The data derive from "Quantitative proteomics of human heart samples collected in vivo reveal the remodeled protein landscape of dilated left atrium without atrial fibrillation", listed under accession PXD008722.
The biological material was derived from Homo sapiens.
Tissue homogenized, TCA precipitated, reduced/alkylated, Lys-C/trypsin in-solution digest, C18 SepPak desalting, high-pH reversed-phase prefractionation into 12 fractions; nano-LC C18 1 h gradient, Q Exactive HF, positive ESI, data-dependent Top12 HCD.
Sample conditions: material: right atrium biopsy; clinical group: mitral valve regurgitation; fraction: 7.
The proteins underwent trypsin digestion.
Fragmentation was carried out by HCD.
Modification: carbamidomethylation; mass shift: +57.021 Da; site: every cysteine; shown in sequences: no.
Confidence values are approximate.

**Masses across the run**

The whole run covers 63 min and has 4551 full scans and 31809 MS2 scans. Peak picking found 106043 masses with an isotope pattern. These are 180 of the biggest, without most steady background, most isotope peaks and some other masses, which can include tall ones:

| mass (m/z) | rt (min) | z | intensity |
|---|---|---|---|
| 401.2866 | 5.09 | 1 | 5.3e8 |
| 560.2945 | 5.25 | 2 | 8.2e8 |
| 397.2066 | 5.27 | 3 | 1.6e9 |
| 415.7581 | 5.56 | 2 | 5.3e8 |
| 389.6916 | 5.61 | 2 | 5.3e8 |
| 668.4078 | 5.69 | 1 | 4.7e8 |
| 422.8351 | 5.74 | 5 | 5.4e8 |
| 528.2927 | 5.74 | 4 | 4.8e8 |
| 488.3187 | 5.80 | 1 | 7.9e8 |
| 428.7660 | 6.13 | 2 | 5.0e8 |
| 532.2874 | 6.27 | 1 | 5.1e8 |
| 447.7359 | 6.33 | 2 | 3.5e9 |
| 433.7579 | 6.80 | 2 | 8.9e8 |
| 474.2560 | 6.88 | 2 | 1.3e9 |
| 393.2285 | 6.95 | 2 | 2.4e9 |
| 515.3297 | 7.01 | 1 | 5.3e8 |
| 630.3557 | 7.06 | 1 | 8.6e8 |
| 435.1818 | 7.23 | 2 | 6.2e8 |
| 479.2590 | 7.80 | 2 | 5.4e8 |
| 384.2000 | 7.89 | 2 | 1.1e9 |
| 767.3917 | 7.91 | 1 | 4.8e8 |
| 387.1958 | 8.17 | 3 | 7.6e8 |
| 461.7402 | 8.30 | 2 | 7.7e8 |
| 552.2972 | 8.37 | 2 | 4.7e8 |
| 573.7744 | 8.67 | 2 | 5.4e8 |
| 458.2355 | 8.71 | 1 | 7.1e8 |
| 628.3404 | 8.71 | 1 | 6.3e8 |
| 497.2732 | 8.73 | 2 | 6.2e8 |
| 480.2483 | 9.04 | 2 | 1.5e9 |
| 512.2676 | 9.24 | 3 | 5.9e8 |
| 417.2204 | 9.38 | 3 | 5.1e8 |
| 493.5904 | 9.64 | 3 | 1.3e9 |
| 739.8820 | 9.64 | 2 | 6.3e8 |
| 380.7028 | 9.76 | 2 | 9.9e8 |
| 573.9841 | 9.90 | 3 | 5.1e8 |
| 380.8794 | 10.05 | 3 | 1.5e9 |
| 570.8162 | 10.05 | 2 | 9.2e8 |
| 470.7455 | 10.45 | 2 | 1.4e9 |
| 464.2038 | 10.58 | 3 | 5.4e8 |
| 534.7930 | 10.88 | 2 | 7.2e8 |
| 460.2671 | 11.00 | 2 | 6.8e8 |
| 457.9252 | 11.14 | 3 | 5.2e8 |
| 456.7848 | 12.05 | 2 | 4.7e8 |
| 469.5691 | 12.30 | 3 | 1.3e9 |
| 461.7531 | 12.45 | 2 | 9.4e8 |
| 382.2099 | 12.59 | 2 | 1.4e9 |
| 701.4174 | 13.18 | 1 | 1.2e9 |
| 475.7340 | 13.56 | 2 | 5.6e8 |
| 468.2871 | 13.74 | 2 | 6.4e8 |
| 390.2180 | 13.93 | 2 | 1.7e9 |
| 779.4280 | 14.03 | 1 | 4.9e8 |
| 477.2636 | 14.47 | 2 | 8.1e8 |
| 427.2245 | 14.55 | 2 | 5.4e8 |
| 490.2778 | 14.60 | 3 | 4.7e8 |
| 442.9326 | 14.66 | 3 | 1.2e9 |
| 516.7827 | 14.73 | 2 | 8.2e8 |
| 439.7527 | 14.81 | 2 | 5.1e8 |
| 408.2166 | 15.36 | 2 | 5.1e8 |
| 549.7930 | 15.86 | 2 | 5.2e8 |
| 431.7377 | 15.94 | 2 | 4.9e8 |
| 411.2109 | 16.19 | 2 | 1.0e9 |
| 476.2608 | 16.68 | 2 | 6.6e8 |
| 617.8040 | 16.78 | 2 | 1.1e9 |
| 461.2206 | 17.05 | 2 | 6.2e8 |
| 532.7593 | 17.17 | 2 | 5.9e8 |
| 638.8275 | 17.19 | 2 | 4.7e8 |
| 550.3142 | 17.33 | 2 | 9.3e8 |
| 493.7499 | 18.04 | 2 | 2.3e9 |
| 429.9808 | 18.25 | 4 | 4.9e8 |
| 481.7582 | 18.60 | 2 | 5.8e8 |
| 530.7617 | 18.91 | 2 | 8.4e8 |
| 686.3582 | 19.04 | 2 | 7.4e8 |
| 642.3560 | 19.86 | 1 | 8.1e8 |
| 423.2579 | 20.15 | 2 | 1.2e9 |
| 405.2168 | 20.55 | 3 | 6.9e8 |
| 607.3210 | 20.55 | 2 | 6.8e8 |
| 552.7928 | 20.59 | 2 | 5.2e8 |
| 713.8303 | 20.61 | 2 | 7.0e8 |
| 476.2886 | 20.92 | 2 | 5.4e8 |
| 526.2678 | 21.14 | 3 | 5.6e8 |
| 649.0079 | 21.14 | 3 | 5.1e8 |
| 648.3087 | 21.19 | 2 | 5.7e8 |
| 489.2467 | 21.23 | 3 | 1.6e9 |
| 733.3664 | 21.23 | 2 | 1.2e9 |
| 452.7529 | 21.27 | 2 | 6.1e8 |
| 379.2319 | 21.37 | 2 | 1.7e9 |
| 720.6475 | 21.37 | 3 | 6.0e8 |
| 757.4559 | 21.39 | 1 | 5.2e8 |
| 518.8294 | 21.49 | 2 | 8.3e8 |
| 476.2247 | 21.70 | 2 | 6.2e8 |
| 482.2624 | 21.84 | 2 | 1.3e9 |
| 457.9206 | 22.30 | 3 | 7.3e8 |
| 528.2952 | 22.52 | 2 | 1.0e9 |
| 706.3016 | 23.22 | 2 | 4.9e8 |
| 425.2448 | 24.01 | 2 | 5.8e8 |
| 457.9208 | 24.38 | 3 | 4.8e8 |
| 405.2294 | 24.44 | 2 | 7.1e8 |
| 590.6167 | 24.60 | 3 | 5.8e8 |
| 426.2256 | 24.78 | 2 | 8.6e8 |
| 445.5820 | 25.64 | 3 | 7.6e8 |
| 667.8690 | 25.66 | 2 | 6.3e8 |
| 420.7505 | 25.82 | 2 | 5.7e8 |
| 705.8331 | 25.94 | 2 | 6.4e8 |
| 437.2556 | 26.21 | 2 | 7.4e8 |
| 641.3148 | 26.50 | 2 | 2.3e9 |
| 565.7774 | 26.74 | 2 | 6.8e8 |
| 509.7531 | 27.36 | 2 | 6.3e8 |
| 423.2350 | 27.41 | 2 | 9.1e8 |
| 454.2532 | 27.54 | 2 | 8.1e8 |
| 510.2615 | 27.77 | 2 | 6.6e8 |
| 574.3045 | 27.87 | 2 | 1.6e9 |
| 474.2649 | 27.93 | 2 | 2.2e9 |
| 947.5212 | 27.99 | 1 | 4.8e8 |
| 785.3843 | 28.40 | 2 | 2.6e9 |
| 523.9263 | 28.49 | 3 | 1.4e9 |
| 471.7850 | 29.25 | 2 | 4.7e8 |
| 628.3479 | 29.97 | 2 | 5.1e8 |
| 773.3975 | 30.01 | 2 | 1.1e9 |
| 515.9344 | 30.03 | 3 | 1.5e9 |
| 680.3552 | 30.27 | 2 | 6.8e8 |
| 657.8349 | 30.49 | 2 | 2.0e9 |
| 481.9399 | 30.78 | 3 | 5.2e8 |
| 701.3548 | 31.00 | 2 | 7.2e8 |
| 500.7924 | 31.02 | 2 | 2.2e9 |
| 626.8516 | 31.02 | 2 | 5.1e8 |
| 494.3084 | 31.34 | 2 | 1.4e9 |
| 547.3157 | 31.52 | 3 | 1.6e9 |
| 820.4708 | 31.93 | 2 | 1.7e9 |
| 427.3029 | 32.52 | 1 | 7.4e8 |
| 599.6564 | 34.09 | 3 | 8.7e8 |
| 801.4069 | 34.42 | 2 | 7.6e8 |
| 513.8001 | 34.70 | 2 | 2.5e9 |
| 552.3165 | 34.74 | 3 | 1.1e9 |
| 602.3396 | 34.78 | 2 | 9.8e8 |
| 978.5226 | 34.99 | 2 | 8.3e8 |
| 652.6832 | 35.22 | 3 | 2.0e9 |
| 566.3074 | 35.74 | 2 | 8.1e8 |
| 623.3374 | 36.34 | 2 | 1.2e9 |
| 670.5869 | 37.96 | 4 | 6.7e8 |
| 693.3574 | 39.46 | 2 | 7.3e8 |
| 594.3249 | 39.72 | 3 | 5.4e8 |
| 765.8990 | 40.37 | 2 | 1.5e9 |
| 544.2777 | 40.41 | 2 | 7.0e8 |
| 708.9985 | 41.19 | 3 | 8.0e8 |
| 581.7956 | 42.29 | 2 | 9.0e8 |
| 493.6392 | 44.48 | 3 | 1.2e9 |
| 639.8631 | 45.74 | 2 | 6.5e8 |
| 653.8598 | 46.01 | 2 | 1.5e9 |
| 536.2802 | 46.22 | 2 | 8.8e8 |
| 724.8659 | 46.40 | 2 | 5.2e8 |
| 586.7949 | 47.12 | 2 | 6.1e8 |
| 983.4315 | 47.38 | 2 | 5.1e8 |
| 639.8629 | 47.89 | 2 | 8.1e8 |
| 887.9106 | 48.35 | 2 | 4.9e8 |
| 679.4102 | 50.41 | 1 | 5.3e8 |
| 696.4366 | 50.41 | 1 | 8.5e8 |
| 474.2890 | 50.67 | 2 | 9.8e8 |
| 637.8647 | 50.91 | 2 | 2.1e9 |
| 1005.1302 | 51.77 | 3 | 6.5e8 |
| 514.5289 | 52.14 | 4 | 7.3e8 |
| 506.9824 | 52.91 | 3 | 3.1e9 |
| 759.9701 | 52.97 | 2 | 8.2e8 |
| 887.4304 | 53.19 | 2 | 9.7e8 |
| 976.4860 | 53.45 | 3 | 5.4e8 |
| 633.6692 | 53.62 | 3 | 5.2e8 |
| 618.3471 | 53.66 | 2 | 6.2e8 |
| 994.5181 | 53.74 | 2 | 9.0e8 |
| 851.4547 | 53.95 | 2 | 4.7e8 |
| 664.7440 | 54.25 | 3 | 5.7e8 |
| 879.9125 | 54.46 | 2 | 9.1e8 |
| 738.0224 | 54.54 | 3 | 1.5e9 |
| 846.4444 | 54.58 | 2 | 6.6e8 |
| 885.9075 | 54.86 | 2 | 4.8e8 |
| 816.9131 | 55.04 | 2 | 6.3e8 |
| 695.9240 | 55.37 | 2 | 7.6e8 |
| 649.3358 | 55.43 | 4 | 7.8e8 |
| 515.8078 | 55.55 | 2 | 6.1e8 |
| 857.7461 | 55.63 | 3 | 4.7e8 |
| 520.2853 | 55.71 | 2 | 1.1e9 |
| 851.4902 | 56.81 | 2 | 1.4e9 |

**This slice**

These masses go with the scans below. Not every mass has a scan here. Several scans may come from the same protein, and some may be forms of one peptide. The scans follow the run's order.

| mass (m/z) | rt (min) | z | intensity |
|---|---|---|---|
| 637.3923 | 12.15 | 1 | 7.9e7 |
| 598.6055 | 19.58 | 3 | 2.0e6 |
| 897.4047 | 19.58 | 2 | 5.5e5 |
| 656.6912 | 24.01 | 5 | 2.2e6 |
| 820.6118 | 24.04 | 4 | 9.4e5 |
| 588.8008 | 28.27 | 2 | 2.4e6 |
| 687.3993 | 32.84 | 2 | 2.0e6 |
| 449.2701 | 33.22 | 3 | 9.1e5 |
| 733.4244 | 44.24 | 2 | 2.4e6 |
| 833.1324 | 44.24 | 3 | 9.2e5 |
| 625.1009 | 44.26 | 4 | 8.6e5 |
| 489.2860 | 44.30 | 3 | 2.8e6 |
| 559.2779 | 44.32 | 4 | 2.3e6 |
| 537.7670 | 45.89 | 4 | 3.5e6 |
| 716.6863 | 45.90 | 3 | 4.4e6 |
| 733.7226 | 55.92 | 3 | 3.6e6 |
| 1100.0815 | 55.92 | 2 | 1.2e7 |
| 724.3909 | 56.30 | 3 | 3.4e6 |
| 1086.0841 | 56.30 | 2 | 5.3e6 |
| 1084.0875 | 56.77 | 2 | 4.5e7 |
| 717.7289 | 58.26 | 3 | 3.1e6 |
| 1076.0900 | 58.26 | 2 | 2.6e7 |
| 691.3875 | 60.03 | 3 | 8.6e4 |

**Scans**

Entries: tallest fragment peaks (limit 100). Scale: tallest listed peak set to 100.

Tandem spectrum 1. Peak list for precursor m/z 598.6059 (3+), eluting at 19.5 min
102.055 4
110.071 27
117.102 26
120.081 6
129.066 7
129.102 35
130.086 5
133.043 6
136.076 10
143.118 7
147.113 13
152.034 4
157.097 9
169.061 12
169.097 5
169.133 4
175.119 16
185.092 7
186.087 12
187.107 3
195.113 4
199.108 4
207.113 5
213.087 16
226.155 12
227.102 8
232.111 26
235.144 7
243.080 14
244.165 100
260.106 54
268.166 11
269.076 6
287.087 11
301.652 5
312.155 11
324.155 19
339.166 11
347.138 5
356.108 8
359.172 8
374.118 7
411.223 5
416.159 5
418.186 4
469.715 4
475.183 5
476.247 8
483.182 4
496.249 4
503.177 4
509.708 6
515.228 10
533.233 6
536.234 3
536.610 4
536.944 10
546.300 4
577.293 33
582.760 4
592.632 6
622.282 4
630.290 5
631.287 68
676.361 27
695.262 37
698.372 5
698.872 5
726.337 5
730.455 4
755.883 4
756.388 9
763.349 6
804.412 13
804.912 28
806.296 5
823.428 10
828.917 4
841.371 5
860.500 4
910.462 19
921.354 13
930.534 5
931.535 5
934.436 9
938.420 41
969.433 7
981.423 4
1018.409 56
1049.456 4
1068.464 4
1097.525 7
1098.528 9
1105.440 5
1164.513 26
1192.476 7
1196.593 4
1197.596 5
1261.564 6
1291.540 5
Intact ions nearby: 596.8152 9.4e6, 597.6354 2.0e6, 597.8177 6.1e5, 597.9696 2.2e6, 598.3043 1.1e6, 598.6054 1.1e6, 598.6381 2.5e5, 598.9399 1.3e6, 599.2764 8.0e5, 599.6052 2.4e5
Possible peptides:
1. VCVSSPPEPDETHDPK | high
Assignments: 102.055 (Imm-E); 110.071 (Imm-H); 129.102 (y(1)-H2O); 130.086 (y(1)-NH3); 133.043 (Imm-C(cam)); 147.113 (y(1)); 226.155 (y(2)-H2O); 232.111 (a(2)); 244.165 (y(2)); 260.106 (b(2)); 324.155 (internal-PPE); 347.138 (internal-CVS); 359.172 (b(3)); 469.715 (y(8)++); 483.182 (internal-DETH); 496.249 (y(4)); 515.228 (b(5)-H2O); 533.233 (b(5)); 536.234 (internal-PPEPD); 582.760 (y(10)++); 622.282 (y(11)-H2O++); 630.290 (b(6)); 631.287 (y(11)++); 695.262 (internal-PDETHD); 726.337 (y(6)); 841.371 (y(7)); 938.420 (y(8)); 1049.456 (y(9)-H2O); 1068.464 (b(10)); 1164.513 (y(10)); 1261.564 (y(11))

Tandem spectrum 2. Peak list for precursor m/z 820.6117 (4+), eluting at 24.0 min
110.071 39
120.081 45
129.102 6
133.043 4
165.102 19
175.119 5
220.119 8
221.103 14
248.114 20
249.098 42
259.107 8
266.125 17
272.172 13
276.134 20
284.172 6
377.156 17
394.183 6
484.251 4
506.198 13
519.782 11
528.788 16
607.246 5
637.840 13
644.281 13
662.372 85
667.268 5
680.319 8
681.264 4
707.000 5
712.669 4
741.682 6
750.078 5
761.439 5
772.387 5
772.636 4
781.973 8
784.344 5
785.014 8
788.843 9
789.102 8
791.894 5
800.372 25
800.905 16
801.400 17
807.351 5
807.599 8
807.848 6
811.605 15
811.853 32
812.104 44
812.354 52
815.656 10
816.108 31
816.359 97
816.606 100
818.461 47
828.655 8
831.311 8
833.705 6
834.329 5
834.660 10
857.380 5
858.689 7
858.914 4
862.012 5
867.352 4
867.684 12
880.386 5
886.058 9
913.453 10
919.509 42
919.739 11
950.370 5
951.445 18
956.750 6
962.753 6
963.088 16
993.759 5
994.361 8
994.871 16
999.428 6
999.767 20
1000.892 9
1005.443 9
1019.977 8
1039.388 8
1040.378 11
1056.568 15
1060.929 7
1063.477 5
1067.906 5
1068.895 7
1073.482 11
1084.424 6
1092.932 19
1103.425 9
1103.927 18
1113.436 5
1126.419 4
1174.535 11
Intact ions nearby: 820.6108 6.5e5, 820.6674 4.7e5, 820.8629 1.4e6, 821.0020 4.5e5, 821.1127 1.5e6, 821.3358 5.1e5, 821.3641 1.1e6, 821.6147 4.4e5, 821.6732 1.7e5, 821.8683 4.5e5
Possible peptides:
1. QHQETSACDSPHGEDGPGDFAHTGVPGHVPR | high
Assignments: 110.071 (Imm-H); 120.081 (Imm-F); 133.043 (Imm-C(cam)); 175.119 (y(1)); 248.114 (b(2)-H2O); 249.098 (b(2)-NH3); 266.125 (b(2)); 272.172 (y(2)); 377.156 (b(3)-NH3); 394.183 (b(3)); 506.198 (b(4)-NH3); 519.782 (y(10)-H2O++); 528.788 (y(10)++); 607.246 (b(5)-NH3); 637.840 (y(12)++); 662.372 (y(6)); 680.319 (y(20)+++); 681.264 (b(12)-NH3++); 712.669 (y(21)+++); 741.682 (y(22)+++); 761.439 (y(7)); 772.387 (y(15)++); 791.894 (y(16)-H2O++); 800.905 (y(16)++); 801.400 (y(16)++ isotope); 816.108 (parent-H2O++++); 816.359 (parent-NH3++++); 816.606 (parent-NH3++++ isotope); 818.461 (y(8)); 831.311 (b(15)-H2O++); 886.058 (y(26)+++); 919.509 (y(9)); 919.739 (y(27)+++); 951.445 (y(19)++); 962.753 (y(28)+++); 963.088 (y(28)+++ isotope); 994.871 (b(19)-NH3++); 1005.443 (y(29)+++); 1019.977 (y(20)++); 1039.388 (b(9)-H2O); 1040.378 (b(9)-NH3); 1056.568 (y(10)); 1067.906 (b(20)-H2O++); 1103.425 (b(21)-H2O++); 1103.927 (b(21)-NH3++); 1126.419 (b(10)-H2O)
Probably mixed in: FQGQTCEM[Oxidation]CQTCLGVCAEHK, charge 3, m/z 820.67; its peaks: 276.134 (b(2)); 284.172 (y(2)); 484.251 (y(4)); 644.281 (y(5)); 800.372 (y(7)); 913.453 (y(8)); 1073.482 (y(9)); 1174.535 (y(10))

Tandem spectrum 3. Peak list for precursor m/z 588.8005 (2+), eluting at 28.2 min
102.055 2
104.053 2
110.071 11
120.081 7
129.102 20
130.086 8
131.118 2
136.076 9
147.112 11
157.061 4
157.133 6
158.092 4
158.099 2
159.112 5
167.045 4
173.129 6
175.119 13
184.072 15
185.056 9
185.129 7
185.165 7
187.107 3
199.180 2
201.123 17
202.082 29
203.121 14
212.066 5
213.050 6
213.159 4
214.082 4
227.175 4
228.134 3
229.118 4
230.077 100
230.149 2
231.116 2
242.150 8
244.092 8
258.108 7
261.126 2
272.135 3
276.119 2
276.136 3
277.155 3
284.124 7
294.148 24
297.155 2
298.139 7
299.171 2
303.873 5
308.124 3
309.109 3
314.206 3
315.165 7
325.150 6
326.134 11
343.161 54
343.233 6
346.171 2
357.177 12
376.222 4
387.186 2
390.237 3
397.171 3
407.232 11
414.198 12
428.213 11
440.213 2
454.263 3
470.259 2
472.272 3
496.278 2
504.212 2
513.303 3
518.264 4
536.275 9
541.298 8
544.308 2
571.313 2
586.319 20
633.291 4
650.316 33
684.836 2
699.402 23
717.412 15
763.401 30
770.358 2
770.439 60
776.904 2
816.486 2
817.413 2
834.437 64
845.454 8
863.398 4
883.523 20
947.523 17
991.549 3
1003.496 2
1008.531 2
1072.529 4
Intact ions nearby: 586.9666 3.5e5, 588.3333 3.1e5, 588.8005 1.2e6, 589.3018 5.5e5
Possible peptides:
1. NDIAINELM[Oxidation]K | high
Assignments: 102.055 (Imm-E); 104.053 (Imm-M); 129.102 (y(1)-H2O); 130.086 (y(1)-NH3); 147.112 (y(1)); 157.133 (internal-IA-CO); 185.129 (internal-IA); 201.123 (internal-DI-CO); 202.082 (a(2)); 212.066 (b(2)-H2O); 213.050 (b(2)-NH3); 228.134 (internal-IN); 229.118 (internal-DI); 230.077 (b(2)); 230.149 (y(2)-CH4SO); 244.092 (internal-NE); 261.126 (internal-LM[Oxidation]); 276.136 (y(2)-H2O); 294.148 (y(2)); 299.171 (internal-AIN); 315.165 (a(3)); 325.150 (b(3)-H2O); 326.134 (b(3)-NH3); 343.161 (b(3)); 343.233 (y(3)-CH4SO); 357.177 (internal-INE); 397.171 (b(4)-NH3); 407.232 (y(3)); 414.198 (b(4)); 428.213 (internal-AINE); 470.259 (internal-INEL); 504.212 (internal-NELM[Oxidation]); 518.264 (y(4)-H2O); 536.275 (y(4)); 586.319 (y(5)-CH4SO); 633.291 (y(5)-NH3); 650.316 (y(5)); 699.402 (y(6)-CH4SO); 763.401 (y(6)); 770.439 (y(7)-CH4SO); 817.413 (y(7)-NH3); 834.437 (y(7)); 883.523 (y(8)-CH4SO); 947.523 (y(8))

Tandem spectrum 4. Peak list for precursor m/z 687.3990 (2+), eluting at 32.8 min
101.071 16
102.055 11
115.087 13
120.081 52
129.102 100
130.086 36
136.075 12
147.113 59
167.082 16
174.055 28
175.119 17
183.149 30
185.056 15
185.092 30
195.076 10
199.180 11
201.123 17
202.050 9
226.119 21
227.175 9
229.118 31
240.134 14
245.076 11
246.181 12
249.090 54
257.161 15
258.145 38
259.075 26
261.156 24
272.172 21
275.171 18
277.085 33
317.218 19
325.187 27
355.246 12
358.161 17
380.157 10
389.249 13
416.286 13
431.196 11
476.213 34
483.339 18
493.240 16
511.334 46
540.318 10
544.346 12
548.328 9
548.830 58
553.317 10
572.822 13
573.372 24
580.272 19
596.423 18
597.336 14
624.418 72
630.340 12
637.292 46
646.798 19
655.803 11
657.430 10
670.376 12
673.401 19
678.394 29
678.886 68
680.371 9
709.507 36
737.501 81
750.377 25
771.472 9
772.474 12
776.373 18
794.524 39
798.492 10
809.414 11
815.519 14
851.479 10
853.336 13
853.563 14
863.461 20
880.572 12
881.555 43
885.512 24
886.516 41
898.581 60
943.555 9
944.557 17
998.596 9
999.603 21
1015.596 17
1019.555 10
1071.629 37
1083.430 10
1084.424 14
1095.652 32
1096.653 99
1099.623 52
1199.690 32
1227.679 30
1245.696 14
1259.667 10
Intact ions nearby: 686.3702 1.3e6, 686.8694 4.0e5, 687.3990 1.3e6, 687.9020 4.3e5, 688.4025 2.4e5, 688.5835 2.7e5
Possible peptides:
1. RVVGVLLGSW[Dioxidation]QK | fairly high
Assignments: 101.071 (Imm-Q); 129.102 (y(1)-H2O); 130.086 (y(1)-NH3); 147.113 (y(1)); 257.161 (y(2)-H2O); 258.145 (y(2)-NH3); 275.171 (y(2)); 355.246 (b(3)); 389.249 (b(8)-NH3++); 476.213 (y(3)-NH3); 483.339 (a(5)); 493.240 (y(3)); 511.334 (b(5)); 580.272 (y(4)); 596.423 (a(6)); 624.418 (b(6)); 637.292 (y(5)); 678.394 (parent-H2O++); 678.886 (parent-NH3++); 709.507 (a(7)); 737.501 (b(7)); 750.377 (y(6)); 794.524 (b(8)); 853.563 (a(9)); 863.461 (y(7)); 881.555 (b(9)); 1019.555 (y(9)); 1071.629 (a(10)); 1099.623 (b(10)); 1199.690 (a(11)); 1227.679 (b(11))

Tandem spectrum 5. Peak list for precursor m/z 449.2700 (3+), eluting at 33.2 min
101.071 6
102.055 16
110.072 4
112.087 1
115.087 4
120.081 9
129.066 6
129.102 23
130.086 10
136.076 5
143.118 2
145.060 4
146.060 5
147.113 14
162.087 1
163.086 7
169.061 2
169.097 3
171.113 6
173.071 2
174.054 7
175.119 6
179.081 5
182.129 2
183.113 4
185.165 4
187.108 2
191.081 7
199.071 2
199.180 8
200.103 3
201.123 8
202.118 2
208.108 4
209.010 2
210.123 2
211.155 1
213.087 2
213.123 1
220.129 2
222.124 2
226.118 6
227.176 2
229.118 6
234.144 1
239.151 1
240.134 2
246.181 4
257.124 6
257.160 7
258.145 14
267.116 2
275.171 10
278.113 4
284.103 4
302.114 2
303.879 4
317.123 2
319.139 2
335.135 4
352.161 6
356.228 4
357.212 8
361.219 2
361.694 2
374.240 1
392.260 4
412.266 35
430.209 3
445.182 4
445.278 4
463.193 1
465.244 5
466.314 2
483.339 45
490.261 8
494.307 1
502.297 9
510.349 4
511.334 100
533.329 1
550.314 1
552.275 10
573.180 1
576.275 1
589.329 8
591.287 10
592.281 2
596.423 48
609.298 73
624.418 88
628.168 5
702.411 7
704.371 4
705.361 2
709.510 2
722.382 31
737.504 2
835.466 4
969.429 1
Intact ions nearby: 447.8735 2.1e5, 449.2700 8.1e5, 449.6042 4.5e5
Against scan 4, the neutral mass is about 28.00 Da lighter. Recurring here: scan 4's b(5), b(6), b(7), y(1) and y(2). Shifted by that mass: scan 4's y(3) to 465.244, y(4) to 552.275, y(5) to 609.298, y(6) to 722.382, y(7) to 835.466.
Possible peptides:
1. RVVGVLLGSW[Trp->Kynurenin]QK | fairly high
Assignments: 101.071 (Imm-Q); 112.087 (Imm-R-NH3); 120.081 (b(2)-NH3++); 129.102 (y(1)-H2O); 130.086 (y(1)-NH3); 143.118 (internal-LG-CO); 145.060 (internal-GS); 147.113 (y(1)); 171.113 (internal-LG); 199.180 (internal-LL-CO); 227.176 (internal-LL); 239.151 (b(2)-NH3); 257.160 (y(2)-H2O); 258.145 (y(2)-NH3); 275.171 (y(2)); 278.113 (internal-SW[Trp->Kynurenin]); 317.123 (internal-GSW[Trp->Kynurenin]-H2O); 319.139 (internal-W[Trp->Kynurenin]Q); 335.135 (internal-GSW[Trp->Kynurenin]); 361.694 (y(6)++); 412.266 (b(4)); 463.193 (internal-GSW[Trp->Kynurenin]Q); 465.244 (y(3)); 483.339 (a(5)); 494.307 (b(5)-NH3); 511.334 (b(5)); 552.275 (y(4)); 591.287 (y(5)-H2O); 596.423 (a(6)); 609.298 (y(5)); 624.418 (b(6)); 704.371 (y(6)-H2O); 705.361 (y(6)-NH3); 709.510 (a(7)); 722.382 (y(6)); 737.504 (b(7)); 835.466 (y(7))

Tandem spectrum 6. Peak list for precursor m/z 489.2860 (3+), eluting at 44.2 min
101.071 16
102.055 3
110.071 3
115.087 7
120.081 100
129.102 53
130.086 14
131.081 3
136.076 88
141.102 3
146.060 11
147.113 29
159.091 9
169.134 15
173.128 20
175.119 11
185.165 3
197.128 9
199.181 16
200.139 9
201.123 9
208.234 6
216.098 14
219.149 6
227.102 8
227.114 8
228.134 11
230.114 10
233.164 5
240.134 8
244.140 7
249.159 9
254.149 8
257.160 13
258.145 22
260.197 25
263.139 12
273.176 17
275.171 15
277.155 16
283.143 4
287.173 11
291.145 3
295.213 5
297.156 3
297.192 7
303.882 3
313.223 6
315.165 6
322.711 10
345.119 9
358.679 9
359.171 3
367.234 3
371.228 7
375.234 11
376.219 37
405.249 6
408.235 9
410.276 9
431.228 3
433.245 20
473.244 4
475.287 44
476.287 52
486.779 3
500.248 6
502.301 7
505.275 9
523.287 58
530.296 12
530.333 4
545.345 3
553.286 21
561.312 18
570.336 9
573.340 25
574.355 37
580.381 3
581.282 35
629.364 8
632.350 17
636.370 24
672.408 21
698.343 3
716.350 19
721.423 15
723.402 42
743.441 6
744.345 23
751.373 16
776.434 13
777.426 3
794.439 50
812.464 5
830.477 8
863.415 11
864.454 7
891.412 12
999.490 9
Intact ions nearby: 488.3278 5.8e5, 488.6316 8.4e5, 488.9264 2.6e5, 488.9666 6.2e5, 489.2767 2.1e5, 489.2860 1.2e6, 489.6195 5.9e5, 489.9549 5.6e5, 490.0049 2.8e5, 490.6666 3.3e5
Possible peptides:
1. AKLYPVASLFTQK | high
Assignments: 101.071 (Imm-Q); 120.081 (Imm-F); 129.102 (y(1)-H2O); 130.086 (y(1)-NH3); 136.076 (Imm-Y); 147.113 (y(1)); 169.134 (internal-PV-CO); 173.128 (internal-SL-CO); 197.128 (internal-PV); 200.139 (b(2)); 201.123 (internal-SL); 230.114 (internal-TQ); 249.159 (internal-LY-CO); 257.160 (y(2)-H2O); 258.145 (y(2)-NH3); 275.171 (y(2)); 277.155 (internal-LY); 287.173 (b(5)++); 295.213 (b(3)-H2O); 313.223 (b(3)); 371.228 (internal-VASL); 376.219 (y(3)); 405.249 (internal-KLY); 431.228 (internal-YPVA); 476.287 (b(4)); 486.779 (y(9)-H2O++); 502.301 (internal-KLYP); 505.275 (y(4)-H2O); 523.287 (y(4)); 545.345 (a(5)); 573.340 (b(5)); 636.370 (y(5)); 672.408 (b(6)); 723.402 (y(6)); 743.441 (b(7)); 776.434 (y(7)-H2O); 794.439 (y(7)); 812.464 (b(8)-H2O); 830.477 (b(8))

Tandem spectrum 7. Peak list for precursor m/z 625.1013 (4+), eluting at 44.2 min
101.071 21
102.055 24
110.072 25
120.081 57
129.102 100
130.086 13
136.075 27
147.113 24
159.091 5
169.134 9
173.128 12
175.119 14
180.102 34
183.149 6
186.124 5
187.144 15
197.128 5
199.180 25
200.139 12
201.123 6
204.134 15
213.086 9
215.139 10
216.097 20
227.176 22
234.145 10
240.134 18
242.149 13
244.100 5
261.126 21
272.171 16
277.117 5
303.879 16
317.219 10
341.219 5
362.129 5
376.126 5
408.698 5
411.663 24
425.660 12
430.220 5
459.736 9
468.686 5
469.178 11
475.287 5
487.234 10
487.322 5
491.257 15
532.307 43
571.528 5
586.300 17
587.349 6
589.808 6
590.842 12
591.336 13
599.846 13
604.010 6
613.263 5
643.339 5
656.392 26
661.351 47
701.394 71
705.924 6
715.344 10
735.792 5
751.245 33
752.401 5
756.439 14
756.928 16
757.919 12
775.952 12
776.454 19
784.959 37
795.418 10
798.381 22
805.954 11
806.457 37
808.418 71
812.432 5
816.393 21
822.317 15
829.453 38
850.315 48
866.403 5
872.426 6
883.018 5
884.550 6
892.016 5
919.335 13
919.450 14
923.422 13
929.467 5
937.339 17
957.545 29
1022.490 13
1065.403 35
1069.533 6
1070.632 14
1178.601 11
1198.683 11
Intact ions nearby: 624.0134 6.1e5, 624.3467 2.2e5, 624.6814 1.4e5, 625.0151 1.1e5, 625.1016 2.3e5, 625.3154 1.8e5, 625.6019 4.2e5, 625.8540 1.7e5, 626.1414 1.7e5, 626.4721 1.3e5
Possible peptides:
1. KNPM[Oxidation]VETLGTVLQLKQPLNTTR | high
Assignments: 101.071 (Imm-Q); 102.055 (Imm-E); 175.119 (y(1)); 180.102 (y(3)-H2O++); 341.219 (internal-VLQ); 408.698 (b(7)++); 487.234 (b(4)); 491.257 (y(4)); 586.300 (b(5)); 590.842 (y(10)-H2O++); 591.336 (y(10)-NH3++); 599.846 (y(10)++); 656.392 (y(11)++); 701.394 (y(6)); 705.924 (y(12)++); 715.344 (b(6)); 756.439 (y(13)++); 775.952 (y(14)-H2O++); 776.454 (y(14)-NH3++); 784.959 (y(14)++); 798.381 (b(7)-H2O); 812.432 (y(7)-NH3); 816.393 (b(7)); 829.453 (y(7)); 883.018 (y(16)-H2O++); 892.016 (y(16)++); 929.467 (b(8)); 957.545 (y(8)); 1069.533 (b(10)-H2O); 1070.632 (y(9)); 1198.683 (y(10))

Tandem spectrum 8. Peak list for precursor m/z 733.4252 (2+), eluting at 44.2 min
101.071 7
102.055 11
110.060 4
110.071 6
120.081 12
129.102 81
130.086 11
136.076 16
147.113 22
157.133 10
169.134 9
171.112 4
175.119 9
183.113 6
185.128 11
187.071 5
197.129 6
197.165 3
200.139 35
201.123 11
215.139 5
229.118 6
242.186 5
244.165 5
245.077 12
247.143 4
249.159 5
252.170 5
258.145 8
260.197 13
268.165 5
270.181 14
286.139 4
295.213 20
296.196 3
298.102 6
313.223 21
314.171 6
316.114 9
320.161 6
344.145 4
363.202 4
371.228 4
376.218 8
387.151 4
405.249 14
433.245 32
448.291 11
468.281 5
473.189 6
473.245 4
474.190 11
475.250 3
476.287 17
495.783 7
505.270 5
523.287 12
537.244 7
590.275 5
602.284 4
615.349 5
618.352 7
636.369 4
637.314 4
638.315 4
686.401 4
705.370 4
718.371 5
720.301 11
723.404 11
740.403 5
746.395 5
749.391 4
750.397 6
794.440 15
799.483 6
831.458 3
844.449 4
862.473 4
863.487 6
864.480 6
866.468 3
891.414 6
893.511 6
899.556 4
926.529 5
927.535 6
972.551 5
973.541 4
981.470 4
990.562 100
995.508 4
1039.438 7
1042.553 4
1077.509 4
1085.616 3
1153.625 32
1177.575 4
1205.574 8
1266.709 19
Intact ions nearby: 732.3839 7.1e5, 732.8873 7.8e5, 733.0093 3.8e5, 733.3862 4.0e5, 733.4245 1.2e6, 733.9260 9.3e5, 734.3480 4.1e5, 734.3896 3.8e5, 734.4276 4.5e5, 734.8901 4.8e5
Same neutral mass as scan 6, in a different charge state and at about the same time. The peaks in common include that scan's b(3), b(4), y(1), y(3), y(4), y(5), y(6) and y(7).
Possible peptides:
1. AKLYPVASLFTQK | high
Assignments: 101.071 (Imm-Q); 120.081 (Imm-F); 129.102 (y(1)-H2O); 130.086 (y(1)-NH3); 136.076 (Imm-Y); 147.113 (y(1)); 169.134 (internal-PV-CO); 171.112 (internal-VA); 183.113 (b(2)-NH3); 197.129 (internal-PV); 200.139 (b(2)); 201.123 (internal-SL); 242.186 (internal-KL); 258.145 (y(2)-NH3); 268.165 (internal-PVA); 295.213 (b(3)-H2O); 296.196 (b(3)-NH3); 313.223 (b(3)); 371.228 (internal-VASL); 376.218 (y(3)); 405.249 (internal-KLY); 448.291 (a(4)); 468.281 (internal-PVASL); 476.287 (b(4)); 495.783 (y(9)++); 523.287 (y(4)); 615.349 (internal-PVASLF); 636.369 (y(5)); 723.404 (y(6)); 794.440 (y(7)); 893.511 (y(8)); 926.529 (b(9)-NH3); 972.551 (y(9)-H2O); 973.541 (y(9)-NH3); 990.562 (y(9)); 1153.625 (y(10)); 1266.709 (y(11))

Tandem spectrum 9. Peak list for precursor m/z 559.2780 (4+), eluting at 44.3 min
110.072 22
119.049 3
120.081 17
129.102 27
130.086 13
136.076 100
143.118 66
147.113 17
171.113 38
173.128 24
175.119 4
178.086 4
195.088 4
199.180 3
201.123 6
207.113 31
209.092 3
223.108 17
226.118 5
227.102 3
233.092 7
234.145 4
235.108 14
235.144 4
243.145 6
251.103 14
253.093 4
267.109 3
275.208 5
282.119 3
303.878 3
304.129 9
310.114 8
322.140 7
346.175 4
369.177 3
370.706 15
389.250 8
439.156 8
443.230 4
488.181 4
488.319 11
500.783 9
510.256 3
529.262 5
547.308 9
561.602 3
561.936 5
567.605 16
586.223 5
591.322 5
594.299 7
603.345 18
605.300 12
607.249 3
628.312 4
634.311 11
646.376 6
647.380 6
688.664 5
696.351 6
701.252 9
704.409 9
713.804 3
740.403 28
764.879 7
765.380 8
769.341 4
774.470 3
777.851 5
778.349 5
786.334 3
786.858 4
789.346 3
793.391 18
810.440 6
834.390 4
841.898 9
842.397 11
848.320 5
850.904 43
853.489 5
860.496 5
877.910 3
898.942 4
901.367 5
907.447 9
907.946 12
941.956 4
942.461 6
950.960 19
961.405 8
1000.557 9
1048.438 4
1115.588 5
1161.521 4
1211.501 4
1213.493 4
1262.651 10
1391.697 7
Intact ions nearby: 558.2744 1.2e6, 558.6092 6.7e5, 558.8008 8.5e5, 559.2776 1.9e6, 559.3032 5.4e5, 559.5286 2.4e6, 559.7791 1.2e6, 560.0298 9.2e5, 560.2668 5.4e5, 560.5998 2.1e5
Possible peptides: unknown

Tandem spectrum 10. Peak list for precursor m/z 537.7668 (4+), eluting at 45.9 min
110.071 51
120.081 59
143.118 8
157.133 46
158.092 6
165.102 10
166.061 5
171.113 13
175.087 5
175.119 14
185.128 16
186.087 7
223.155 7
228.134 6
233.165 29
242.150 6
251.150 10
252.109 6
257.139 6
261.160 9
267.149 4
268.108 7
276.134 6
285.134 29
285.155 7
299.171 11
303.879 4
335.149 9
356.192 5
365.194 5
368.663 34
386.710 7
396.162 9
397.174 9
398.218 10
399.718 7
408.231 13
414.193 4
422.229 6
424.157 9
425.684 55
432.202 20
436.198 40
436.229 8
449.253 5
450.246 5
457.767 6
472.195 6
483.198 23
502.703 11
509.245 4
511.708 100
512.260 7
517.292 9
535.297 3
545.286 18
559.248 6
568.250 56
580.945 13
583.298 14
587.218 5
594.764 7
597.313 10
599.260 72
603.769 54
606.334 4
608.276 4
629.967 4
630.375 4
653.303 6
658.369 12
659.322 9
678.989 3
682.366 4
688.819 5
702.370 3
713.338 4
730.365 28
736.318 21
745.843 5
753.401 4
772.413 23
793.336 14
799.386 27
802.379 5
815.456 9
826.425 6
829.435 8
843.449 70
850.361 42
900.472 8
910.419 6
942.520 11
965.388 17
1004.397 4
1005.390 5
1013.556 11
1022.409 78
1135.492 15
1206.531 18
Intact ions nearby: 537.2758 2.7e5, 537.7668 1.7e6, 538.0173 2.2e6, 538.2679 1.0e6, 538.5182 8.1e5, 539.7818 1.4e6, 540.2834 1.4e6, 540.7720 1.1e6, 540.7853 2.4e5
Possible peptides:
1. IFFHLNAVALGDGGHYTCR | high
Assignments: 110.071 (Imm-H); 120.081 (Imm-F); 143.118 (internal-AV-CO); 157.133 (internal-AL-CO); 158.092 (y(1)-NH3); 171.113 (internal-AV); 175.119 (y(1)); 185.128 (internal-AL); 186.087 (internal-NA); 223.155 (internal-HL-CO); 228.134 (internal-LN); 233.165 (a(2)); 242.150 (internal-AVA); 251.150 (internal-HL); 252.109 (internal-GGH); 257.139 (internal-FH-CO); 261.160 (b(2)); 285.134 (internal-FH); 285.155 (internal-NAV); 299.171 (internal-LNA); 335.149 (y(2)); 356.192 (internal-NAVA); 365.194 (internal-HLN); 368.663 (y(5)++); 386.710 (b(6)++); 397.174 (y(6)++); 398.218 (internal-FHL); 408.231 (b(3)); 422.229 (b(7)++); 425.684 (y(7)++); 432.202 (internal-FFH); 436.198 (y(3)); 436.229 (internal-HLNA); 483.198 (y(8)++); 502.703 (y(9)-H2O++); 511.708 (y(9)++); 512.260 (internal-FHLN); 517.292 (a(4)); 545.286 (b(4)); 559.248 (y(10)-H2O++); 568.250 (y(10)++); 580.945 (y(16)+++); 594.764 (y(11)-H2O++); 599.260 (y(4)); 603.769 (y(11)++); 629.967 (y(17)+++); 630.375 (a(5)); 653.303 (y(12)++); 658.369 (b(5)); 678.989 (y(18)+++); 688.819 (y(13)++); 736.318 (y(5)); 745.843 (y(14)++); 772.413 (b(6)); 793.336 (y(6)); 802.379 (y(15)++); 815.456 (a(7)); 826.425 (b(7)-NH3); 843.449 (b(7)); 850.361 (y(7)); 942.520 (b(8)); 965.388 (y(8)); 1004.397 (y(9)-H2O); 1005.390 (y(9)-NH3); 1013.556 (b(9)); 1022.409 (y(9)); 1135.492 (y(10)); 1206.531 (y(11))

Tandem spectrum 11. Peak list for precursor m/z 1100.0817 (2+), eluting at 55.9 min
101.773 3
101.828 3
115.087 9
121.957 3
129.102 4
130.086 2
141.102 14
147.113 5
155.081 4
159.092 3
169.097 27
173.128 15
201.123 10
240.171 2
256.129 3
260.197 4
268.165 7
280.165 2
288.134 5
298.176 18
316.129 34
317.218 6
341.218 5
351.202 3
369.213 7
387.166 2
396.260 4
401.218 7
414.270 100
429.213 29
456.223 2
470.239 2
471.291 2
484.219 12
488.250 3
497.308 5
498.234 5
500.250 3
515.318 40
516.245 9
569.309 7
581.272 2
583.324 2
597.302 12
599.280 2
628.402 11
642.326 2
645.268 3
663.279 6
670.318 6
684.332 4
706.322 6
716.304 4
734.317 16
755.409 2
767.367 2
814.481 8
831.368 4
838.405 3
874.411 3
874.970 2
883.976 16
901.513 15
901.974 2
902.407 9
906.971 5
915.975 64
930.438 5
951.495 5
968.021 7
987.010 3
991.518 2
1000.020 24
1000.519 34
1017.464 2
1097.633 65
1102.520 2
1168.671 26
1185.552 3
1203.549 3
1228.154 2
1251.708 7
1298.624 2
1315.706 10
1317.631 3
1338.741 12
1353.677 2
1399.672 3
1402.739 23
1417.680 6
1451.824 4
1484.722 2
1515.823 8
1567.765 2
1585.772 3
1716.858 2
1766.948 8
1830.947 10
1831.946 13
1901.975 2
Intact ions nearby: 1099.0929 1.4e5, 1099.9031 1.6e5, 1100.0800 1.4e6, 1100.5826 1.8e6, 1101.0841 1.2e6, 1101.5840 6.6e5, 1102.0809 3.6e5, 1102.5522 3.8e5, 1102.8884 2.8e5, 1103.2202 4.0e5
Possible peptides:
1. SLPAPW[Dioxidation]LSM[Oxidation]APVSWITPGLK | fairly high
Assignments: 129.102 (y(1)-H2O); 130.086 (y(1)-NH3); 141.102 (internal-PA-CO); 147.113 (y(1)); 155.081 (internal-PG); 159.092 (Imm-W); 169.097 (internal-PA); 173.128 (a(2)); 201.123 (b(2)); 256.129 (internal-TPG); 260.197 (y(2)); 268.165 (internal-APV); 280.165 (b(3)-H2O); 288.134 (internal-PW[Dioxidation]-CO); 298.176 (b(3)); 316.129 (internal-PW[Dioxidation]); 317.218 (y(3)); 341.218 (a(4)); 351.202 (b(4)-H2O); 369.213 (b(4)); 387.166 (internal-APW[Dioxidation]); 396.260 (y(4)-H2O); 401.218 (internal-WIT); 414.270 (y(4)); 429.213 (internal-PW[Dioxidation]L); 470.239 (internal-PVSW); 484.219 (internal-PAPW[Dioxidation]); 488.250 (internal-SWIT); 497.308 (y(5)-H2O); 500.250 (internal-APW[Dioxidation]L); 515.318 (y(5)); 516.245 (internal-PW[Dioxidation]LS); 583.324 (internal-PVSWI); 597.302 (internal-PAPW[Dioxidation]L); 628.402 (y(6)); 663.279 (internal-PW[Dioxidation]LSM[Oxidation]); 684.332 (b(6)); 734.317 (internal-PW[Dioxidation]LSM[Oxidation]A); 814.481 (y(7)); 883.976 (y(16)-CH4SO++); 901.513 (y(8)); 906.971 (y(16)-H2O++); 915.975 (y(16)++); 951.495 (y(17)++); 968.021 (y(18)-CH4SO++); 1000.020 (y(18)++); 1000.519 (y(18)++ isotope); 1097.633 (y(10)); 1102.520 (b(10)); 1168.671 (y(11)); 1251.708 (y(12)-CH4SO); 1315.706 (y(12)); 1338.741 (y(13)-CH4SO); 1402.739 (y(13)); 1451.824 (y(14)-CH4SO); 1515.823 (y(14)); 1716.858 (y(15)-NH3); 1766.948 (y(16)-CH4SO); 1830.947 (y(16)); 1831.946 (y(16) isotope); 1901.975 (y(17))

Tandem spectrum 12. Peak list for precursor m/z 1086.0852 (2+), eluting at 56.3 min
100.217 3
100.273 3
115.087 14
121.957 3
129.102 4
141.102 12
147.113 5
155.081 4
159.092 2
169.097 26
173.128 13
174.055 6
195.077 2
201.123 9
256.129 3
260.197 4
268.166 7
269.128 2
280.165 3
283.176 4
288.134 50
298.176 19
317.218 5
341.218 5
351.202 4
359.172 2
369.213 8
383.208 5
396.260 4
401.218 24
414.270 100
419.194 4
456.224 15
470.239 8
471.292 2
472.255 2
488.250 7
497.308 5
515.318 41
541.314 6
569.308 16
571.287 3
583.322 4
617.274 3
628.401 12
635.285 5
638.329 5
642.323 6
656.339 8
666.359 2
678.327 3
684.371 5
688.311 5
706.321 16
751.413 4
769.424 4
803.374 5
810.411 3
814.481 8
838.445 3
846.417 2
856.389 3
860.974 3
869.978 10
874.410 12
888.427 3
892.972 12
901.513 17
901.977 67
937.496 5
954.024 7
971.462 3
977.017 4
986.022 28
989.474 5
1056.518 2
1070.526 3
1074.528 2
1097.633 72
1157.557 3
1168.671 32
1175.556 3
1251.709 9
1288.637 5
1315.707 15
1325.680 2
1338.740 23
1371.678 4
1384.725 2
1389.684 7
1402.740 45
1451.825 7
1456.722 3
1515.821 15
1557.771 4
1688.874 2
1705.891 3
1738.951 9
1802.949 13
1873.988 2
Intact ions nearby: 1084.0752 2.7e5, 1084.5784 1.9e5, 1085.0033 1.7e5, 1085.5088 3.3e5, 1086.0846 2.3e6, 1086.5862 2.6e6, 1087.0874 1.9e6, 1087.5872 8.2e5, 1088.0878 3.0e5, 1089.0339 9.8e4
Against scan 11, the neutral mass is about 27.99 Da lighter. Shared peaks include that scan's y(6), y(7), y(8), y(10), y(11), y(12), y(13) and y(14). Shifted by that mass, divided by the ion's charge: that scan's b(6) to 656.339, b(10) to 1074.528, y(16) to 1802.949, y(16)++ to 901.977, y(17) to 1873.988.
Possible peptides:
1. SLPAPW[Trp->Kynurenin]LSM[Oxidation]APVSWITPGLK | fairly high
Assignments: 129.102 (y(1)-H2O); 141.102 (internal-PA-CO); 147.113 (y(1)); 155.081 (internal-PG); 159.092 (Imm-W); 169.097 (internal-PA); 173.128 (a(2)); 201.123 (b(2)); 256.129 (internal-TPG); 260.197 (y(2)); 268.166 (internal-APV); 280.165 (b(3)-H2O); 288.134 (internal-PW[Trp->Kynurenin]); 298.176 (b(3)); 317.218 (y(3)); 341.218 (a(4)); 351.202 (b(4)-H2O); 359.172 (internal-APW[Trp->Kynurenin]); 369.213 (b(4)); 396.260 (y(4)-H2O); 401.218 (internal-PW[Trp->Kynurenin]L); 414.270 (y(4)); 419.194 (internal-LSM[Oxidation]A); 456.224 (internal-PAPW[Trp->Kynurenin]); 470.239 (internal-PVSW); 472.255 (internal-APW[Trp->Kynurenin]L); 488.250 (internal-PW[Trp->Kynurenin]LS); 497.308 (y(5)-H2O); 515.318 (y(5)); 569.308 (internal-PAPW[Trp->Kynurenin]L); 583.322 (internal-PVSWI); 628.401 (y(6)); 635.285 (internal-PW[Trp->Kynurenin]LSM[Oxidation]); 638.329 (b(6)-H2O); 656.339 (b(6)); 684.371 (internal-PVSWIT); 706.321 (internal-PW[Trp->Kynurenin]LSM[Oxidation]A); 751.413 (b(7)-H2O); 769.424 (b(7)); 814.481 (y(7)); 838.445 (b(8)-H2O); 869.978 (y(16)-CH4SO++); 892.972 (y(16)-H2O++); 901.513 (y(8)); 901.977 (y(16)++); 937.496 (y(17)++); 954.024 (y(18)-CH4SO++); 977.017 (y(18)-H2O++); 986.022 (y(18)++); 1056.518 (b(10)-H2O); 1074.528 (b(10)); 1097.633 (y(10)); 1168.671 (y(11)); 1251.709 (y(12)-CH4SO); 1315.707 (y(12)); 1338.740 (y(13)-CH4SO); 1384.725 (y(13)-H2O); 1402.740 (y(13)); 1451.825 (y(14)-CH4SO); 1515.821 (y(14)); 1688.874 (y(15)-NH3); 1705.891 (y(15)); 1738.951 (y(16)-CH4SO); 1802.949 (y(16)); 1873.988 (y(17))

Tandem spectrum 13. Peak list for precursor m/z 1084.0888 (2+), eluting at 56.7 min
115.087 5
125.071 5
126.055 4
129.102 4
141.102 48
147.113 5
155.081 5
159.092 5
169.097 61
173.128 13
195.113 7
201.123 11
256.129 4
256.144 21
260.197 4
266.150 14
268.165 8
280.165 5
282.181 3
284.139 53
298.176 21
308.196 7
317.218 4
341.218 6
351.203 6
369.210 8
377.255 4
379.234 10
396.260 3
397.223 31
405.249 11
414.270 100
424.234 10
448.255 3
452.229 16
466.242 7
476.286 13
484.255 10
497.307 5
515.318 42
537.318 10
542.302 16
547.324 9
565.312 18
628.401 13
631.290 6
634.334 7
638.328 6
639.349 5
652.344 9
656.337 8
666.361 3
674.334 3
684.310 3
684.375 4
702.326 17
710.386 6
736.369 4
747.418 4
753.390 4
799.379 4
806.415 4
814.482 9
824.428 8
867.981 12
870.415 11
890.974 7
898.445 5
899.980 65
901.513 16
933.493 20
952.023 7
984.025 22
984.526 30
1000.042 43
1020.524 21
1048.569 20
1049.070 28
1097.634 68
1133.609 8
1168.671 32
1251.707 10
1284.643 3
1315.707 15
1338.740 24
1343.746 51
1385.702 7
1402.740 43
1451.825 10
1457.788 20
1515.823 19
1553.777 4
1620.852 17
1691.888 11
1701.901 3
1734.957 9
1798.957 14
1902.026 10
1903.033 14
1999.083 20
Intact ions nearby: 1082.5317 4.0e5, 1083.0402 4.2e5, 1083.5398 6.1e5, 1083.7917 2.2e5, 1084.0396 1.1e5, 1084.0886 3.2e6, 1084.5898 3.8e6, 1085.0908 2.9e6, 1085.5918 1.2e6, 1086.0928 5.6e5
Possible peptides: unidentified

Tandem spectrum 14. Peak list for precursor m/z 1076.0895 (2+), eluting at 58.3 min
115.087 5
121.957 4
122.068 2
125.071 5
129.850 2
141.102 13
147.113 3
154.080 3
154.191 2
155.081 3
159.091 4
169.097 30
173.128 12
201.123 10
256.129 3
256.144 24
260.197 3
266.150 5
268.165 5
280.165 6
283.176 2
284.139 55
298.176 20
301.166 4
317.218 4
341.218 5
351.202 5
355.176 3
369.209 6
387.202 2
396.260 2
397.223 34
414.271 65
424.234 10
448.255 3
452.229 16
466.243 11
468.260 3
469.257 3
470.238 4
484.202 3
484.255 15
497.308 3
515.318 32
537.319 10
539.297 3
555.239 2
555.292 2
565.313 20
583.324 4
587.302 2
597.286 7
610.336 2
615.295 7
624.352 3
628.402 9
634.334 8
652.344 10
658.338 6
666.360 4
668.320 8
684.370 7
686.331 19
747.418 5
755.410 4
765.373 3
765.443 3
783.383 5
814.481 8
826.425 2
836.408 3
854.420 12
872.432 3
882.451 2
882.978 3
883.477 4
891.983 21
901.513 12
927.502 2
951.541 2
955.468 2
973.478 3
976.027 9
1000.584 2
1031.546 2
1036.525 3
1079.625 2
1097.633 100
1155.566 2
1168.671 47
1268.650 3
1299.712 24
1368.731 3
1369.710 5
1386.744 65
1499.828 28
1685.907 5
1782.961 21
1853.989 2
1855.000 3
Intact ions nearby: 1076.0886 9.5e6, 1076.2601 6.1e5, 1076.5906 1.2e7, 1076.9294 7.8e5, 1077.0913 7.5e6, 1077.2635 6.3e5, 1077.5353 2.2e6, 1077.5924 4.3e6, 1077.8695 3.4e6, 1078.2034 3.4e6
Against scan 12, this peptide measures about 19.99 Da lighter. Recurring here: scan 12's y(3), y(4), y(5), y(6), y(7), y(8), y(10) and y(11). Moved by the same mass, divided by the ion's charge: scan 12's y(15) to 1685.907, y(16) to 1782.961, y(16)++ to 891.983, y(17) to 1853.989, y(17)++ to 927.502.
Possible peptides:
1. SLPAPWLSMAPVSWITPGLK | high
Assignments: 141.102 (internal-PA-CO); 147.113 (y(1)); 155.081 (internal-PG); 159.091 (Imm-W); 169.097 (internal-PA); 173.128 (a(2)); 201.123 (b(2)); 256.129 (internal-TPG); 256.144 (internal-PW-CO); 260.197 (y(2)); 266.150 (internal-PAP); 268.165 (internal-APV); 280.165 (b(3)-H2O); 284.139 (internal-PW); 298.176 (b(3)); 317.218 (y(3)); 341.218 (a(4)); 351.202 (b(4)-H2O); 355.176 (internal-APW); 369.209 (b(4)); 387.202 (internal-WLS); 396.260 (y(4)-H2O); 397.223 (internal-PWL); 414.271 (y(4)); 448.255 (b(5)-H2O); 452.229 (internal-PAPW); 468.260 (internal-APWL); 470.238 (internal-PVSW); 484.255 (internal-PWLS); 497.308 (y(5)-H2O); 515.318 (y(5)); 565.313 (internal-PAPWL); 583.324 (internal-PVSWI); 615.295 (internal-PWLSM); 624.352 (a(6)); 628.402 (y(6)); 634.334 (b(6)-H2O); 652.344 (b(6)); 684.370 (internal-PVSWIT); 686.331 (internal-PWLSMA); 747.418 (b(7)-H2O); 814.481 (y(7)); 882.978 (y(16)-H2O++); 883.477 (y(16)-NH3++); 891.983 (y(16)++); 901.513 (y(8)); 927.502 (y(17)++); 976.027 (y(18)++); 1000.584 (y(9)); 1036.525 (b(10)-H2O); 1079.625 (y(10)-H2O); 1097.633 (y(10)); 1168.671 (y(11)); 1299.712 (y(12)); 1368.731 (y(13)-H2O); 1369.710 (y(13)-NH3); 1386.744 (y(13)); 1499.828 (y(14)); 1685.907 (y(15)); 1782.961 (y(16)); 1853.989 (y(17)); 1855.000 (y(17) isotope)

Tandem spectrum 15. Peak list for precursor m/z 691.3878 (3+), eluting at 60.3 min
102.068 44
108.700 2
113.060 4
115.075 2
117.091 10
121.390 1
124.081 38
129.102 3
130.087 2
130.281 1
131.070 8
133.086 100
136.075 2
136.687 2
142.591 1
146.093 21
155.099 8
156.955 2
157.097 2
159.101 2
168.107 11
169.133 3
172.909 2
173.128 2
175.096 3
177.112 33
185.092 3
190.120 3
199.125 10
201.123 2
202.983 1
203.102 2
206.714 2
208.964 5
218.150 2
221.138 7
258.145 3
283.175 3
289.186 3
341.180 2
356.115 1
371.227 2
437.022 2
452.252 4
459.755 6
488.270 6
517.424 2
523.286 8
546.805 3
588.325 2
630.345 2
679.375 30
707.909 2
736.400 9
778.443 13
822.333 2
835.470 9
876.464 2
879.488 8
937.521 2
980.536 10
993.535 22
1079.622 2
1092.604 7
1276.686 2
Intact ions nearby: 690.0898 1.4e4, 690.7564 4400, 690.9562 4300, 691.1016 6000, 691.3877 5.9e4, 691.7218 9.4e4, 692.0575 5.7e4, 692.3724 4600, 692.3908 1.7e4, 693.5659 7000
Possible peptides: unidentified

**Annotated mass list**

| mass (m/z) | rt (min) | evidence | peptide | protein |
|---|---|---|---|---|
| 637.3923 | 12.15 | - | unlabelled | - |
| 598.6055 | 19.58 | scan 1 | VCVSSPPEPDETHDPK | TACC2 |
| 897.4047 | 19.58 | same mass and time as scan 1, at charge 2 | VCVSSPPEPDETHDPK | TACC2 |
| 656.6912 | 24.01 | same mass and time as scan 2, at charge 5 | QHQETSACDSPHGEDGPGDFAHTGVPGHVPR | TACC2 |
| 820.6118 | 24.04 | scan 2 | QHQETSACDSPHGEDGPGDFAHTGVPGHVPR | TACC2 |
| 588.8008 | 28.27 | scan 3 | NDIAINELM[Oxidation]K | PSMD7 |
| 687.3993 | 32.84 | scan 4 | RVVGVLLGSW[Dioxidation]QK | PSMD7 |
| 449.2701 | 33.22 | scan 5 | RVVGVLLGSW[Trp->Kynurenin]QK | PSMD7 |
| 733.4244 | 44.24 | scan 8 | AKLYPVASLFTQK | PDPR |
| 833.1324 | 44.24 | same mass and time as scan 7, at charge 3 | KNPM[Oxidation]VETLGTVLQLKQPLNTTR | PTPN11 |
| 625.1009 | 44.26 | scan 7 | KNPM[Oxidation]VETLGTVLQLKQPLNTTR | PTPN11 |
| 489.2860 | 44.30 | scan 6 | AKLYPVASLFTQK | PDPR |
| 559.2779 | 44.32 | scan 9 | unlabelled | - |
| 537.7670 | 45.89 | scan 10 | IFFHLNAVALGDGGHYTCR | A1BG |
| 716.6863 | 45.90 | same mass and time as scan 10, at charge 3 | IFFHLNAVALGDGGHYTCR | A1BG |
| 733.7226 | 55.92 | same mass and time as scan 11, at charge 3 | SLPAPW[Dioxidation]LSM[Oxidation]APVSWITPGLK | A1BG |
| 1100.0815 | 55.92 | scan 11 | SLPAPW[Dioxidation]LSM[Oxidation]APVSWITPGLK | A1BG |
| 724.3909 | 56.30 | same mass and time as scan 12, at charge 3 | SLPAPW[Trp->Kynurenin]LSM[Oxidation]APVSWITPGLK | A1BG |
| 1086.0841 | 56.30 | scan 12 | SLPAPW[Trp->Kynurenin]LSM[Oxidation]APVSWITPGLK | A1BG |
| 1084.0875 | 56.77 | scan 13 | unlabelled | - |
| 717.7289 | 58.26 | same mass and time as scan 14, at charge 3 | SLPAPWLSMAPVSWITPGLK | A1BG |
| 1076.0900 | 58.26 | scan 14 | SLPAPWLSMAPVSWITPGLK | A1BG |
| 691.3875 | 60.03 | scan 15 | unlabelled | - |

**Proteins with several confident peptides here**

- Scans 1 and 2: 2 peptides of Transforming acidic coiled-coil-containing protein 2 (TACC2, O95359). These scans cover residues 1599-1629 and 1792-1807 of its 2948 residues.
- Scans 3, 4 and 5: 2 peptides of 26S proteasome non-ATPase regulatory subunit 7 (PSMD7, P51665). These scans cover residues 34-45 and 104-113 of its 324 residues.
- Scans 10, 11, 12 and 14: 2 peptides of Alpha-1B-glycoprotein (A1BG, P04217). These scans cover residues 115-134 and 262-280 of its 495 residues.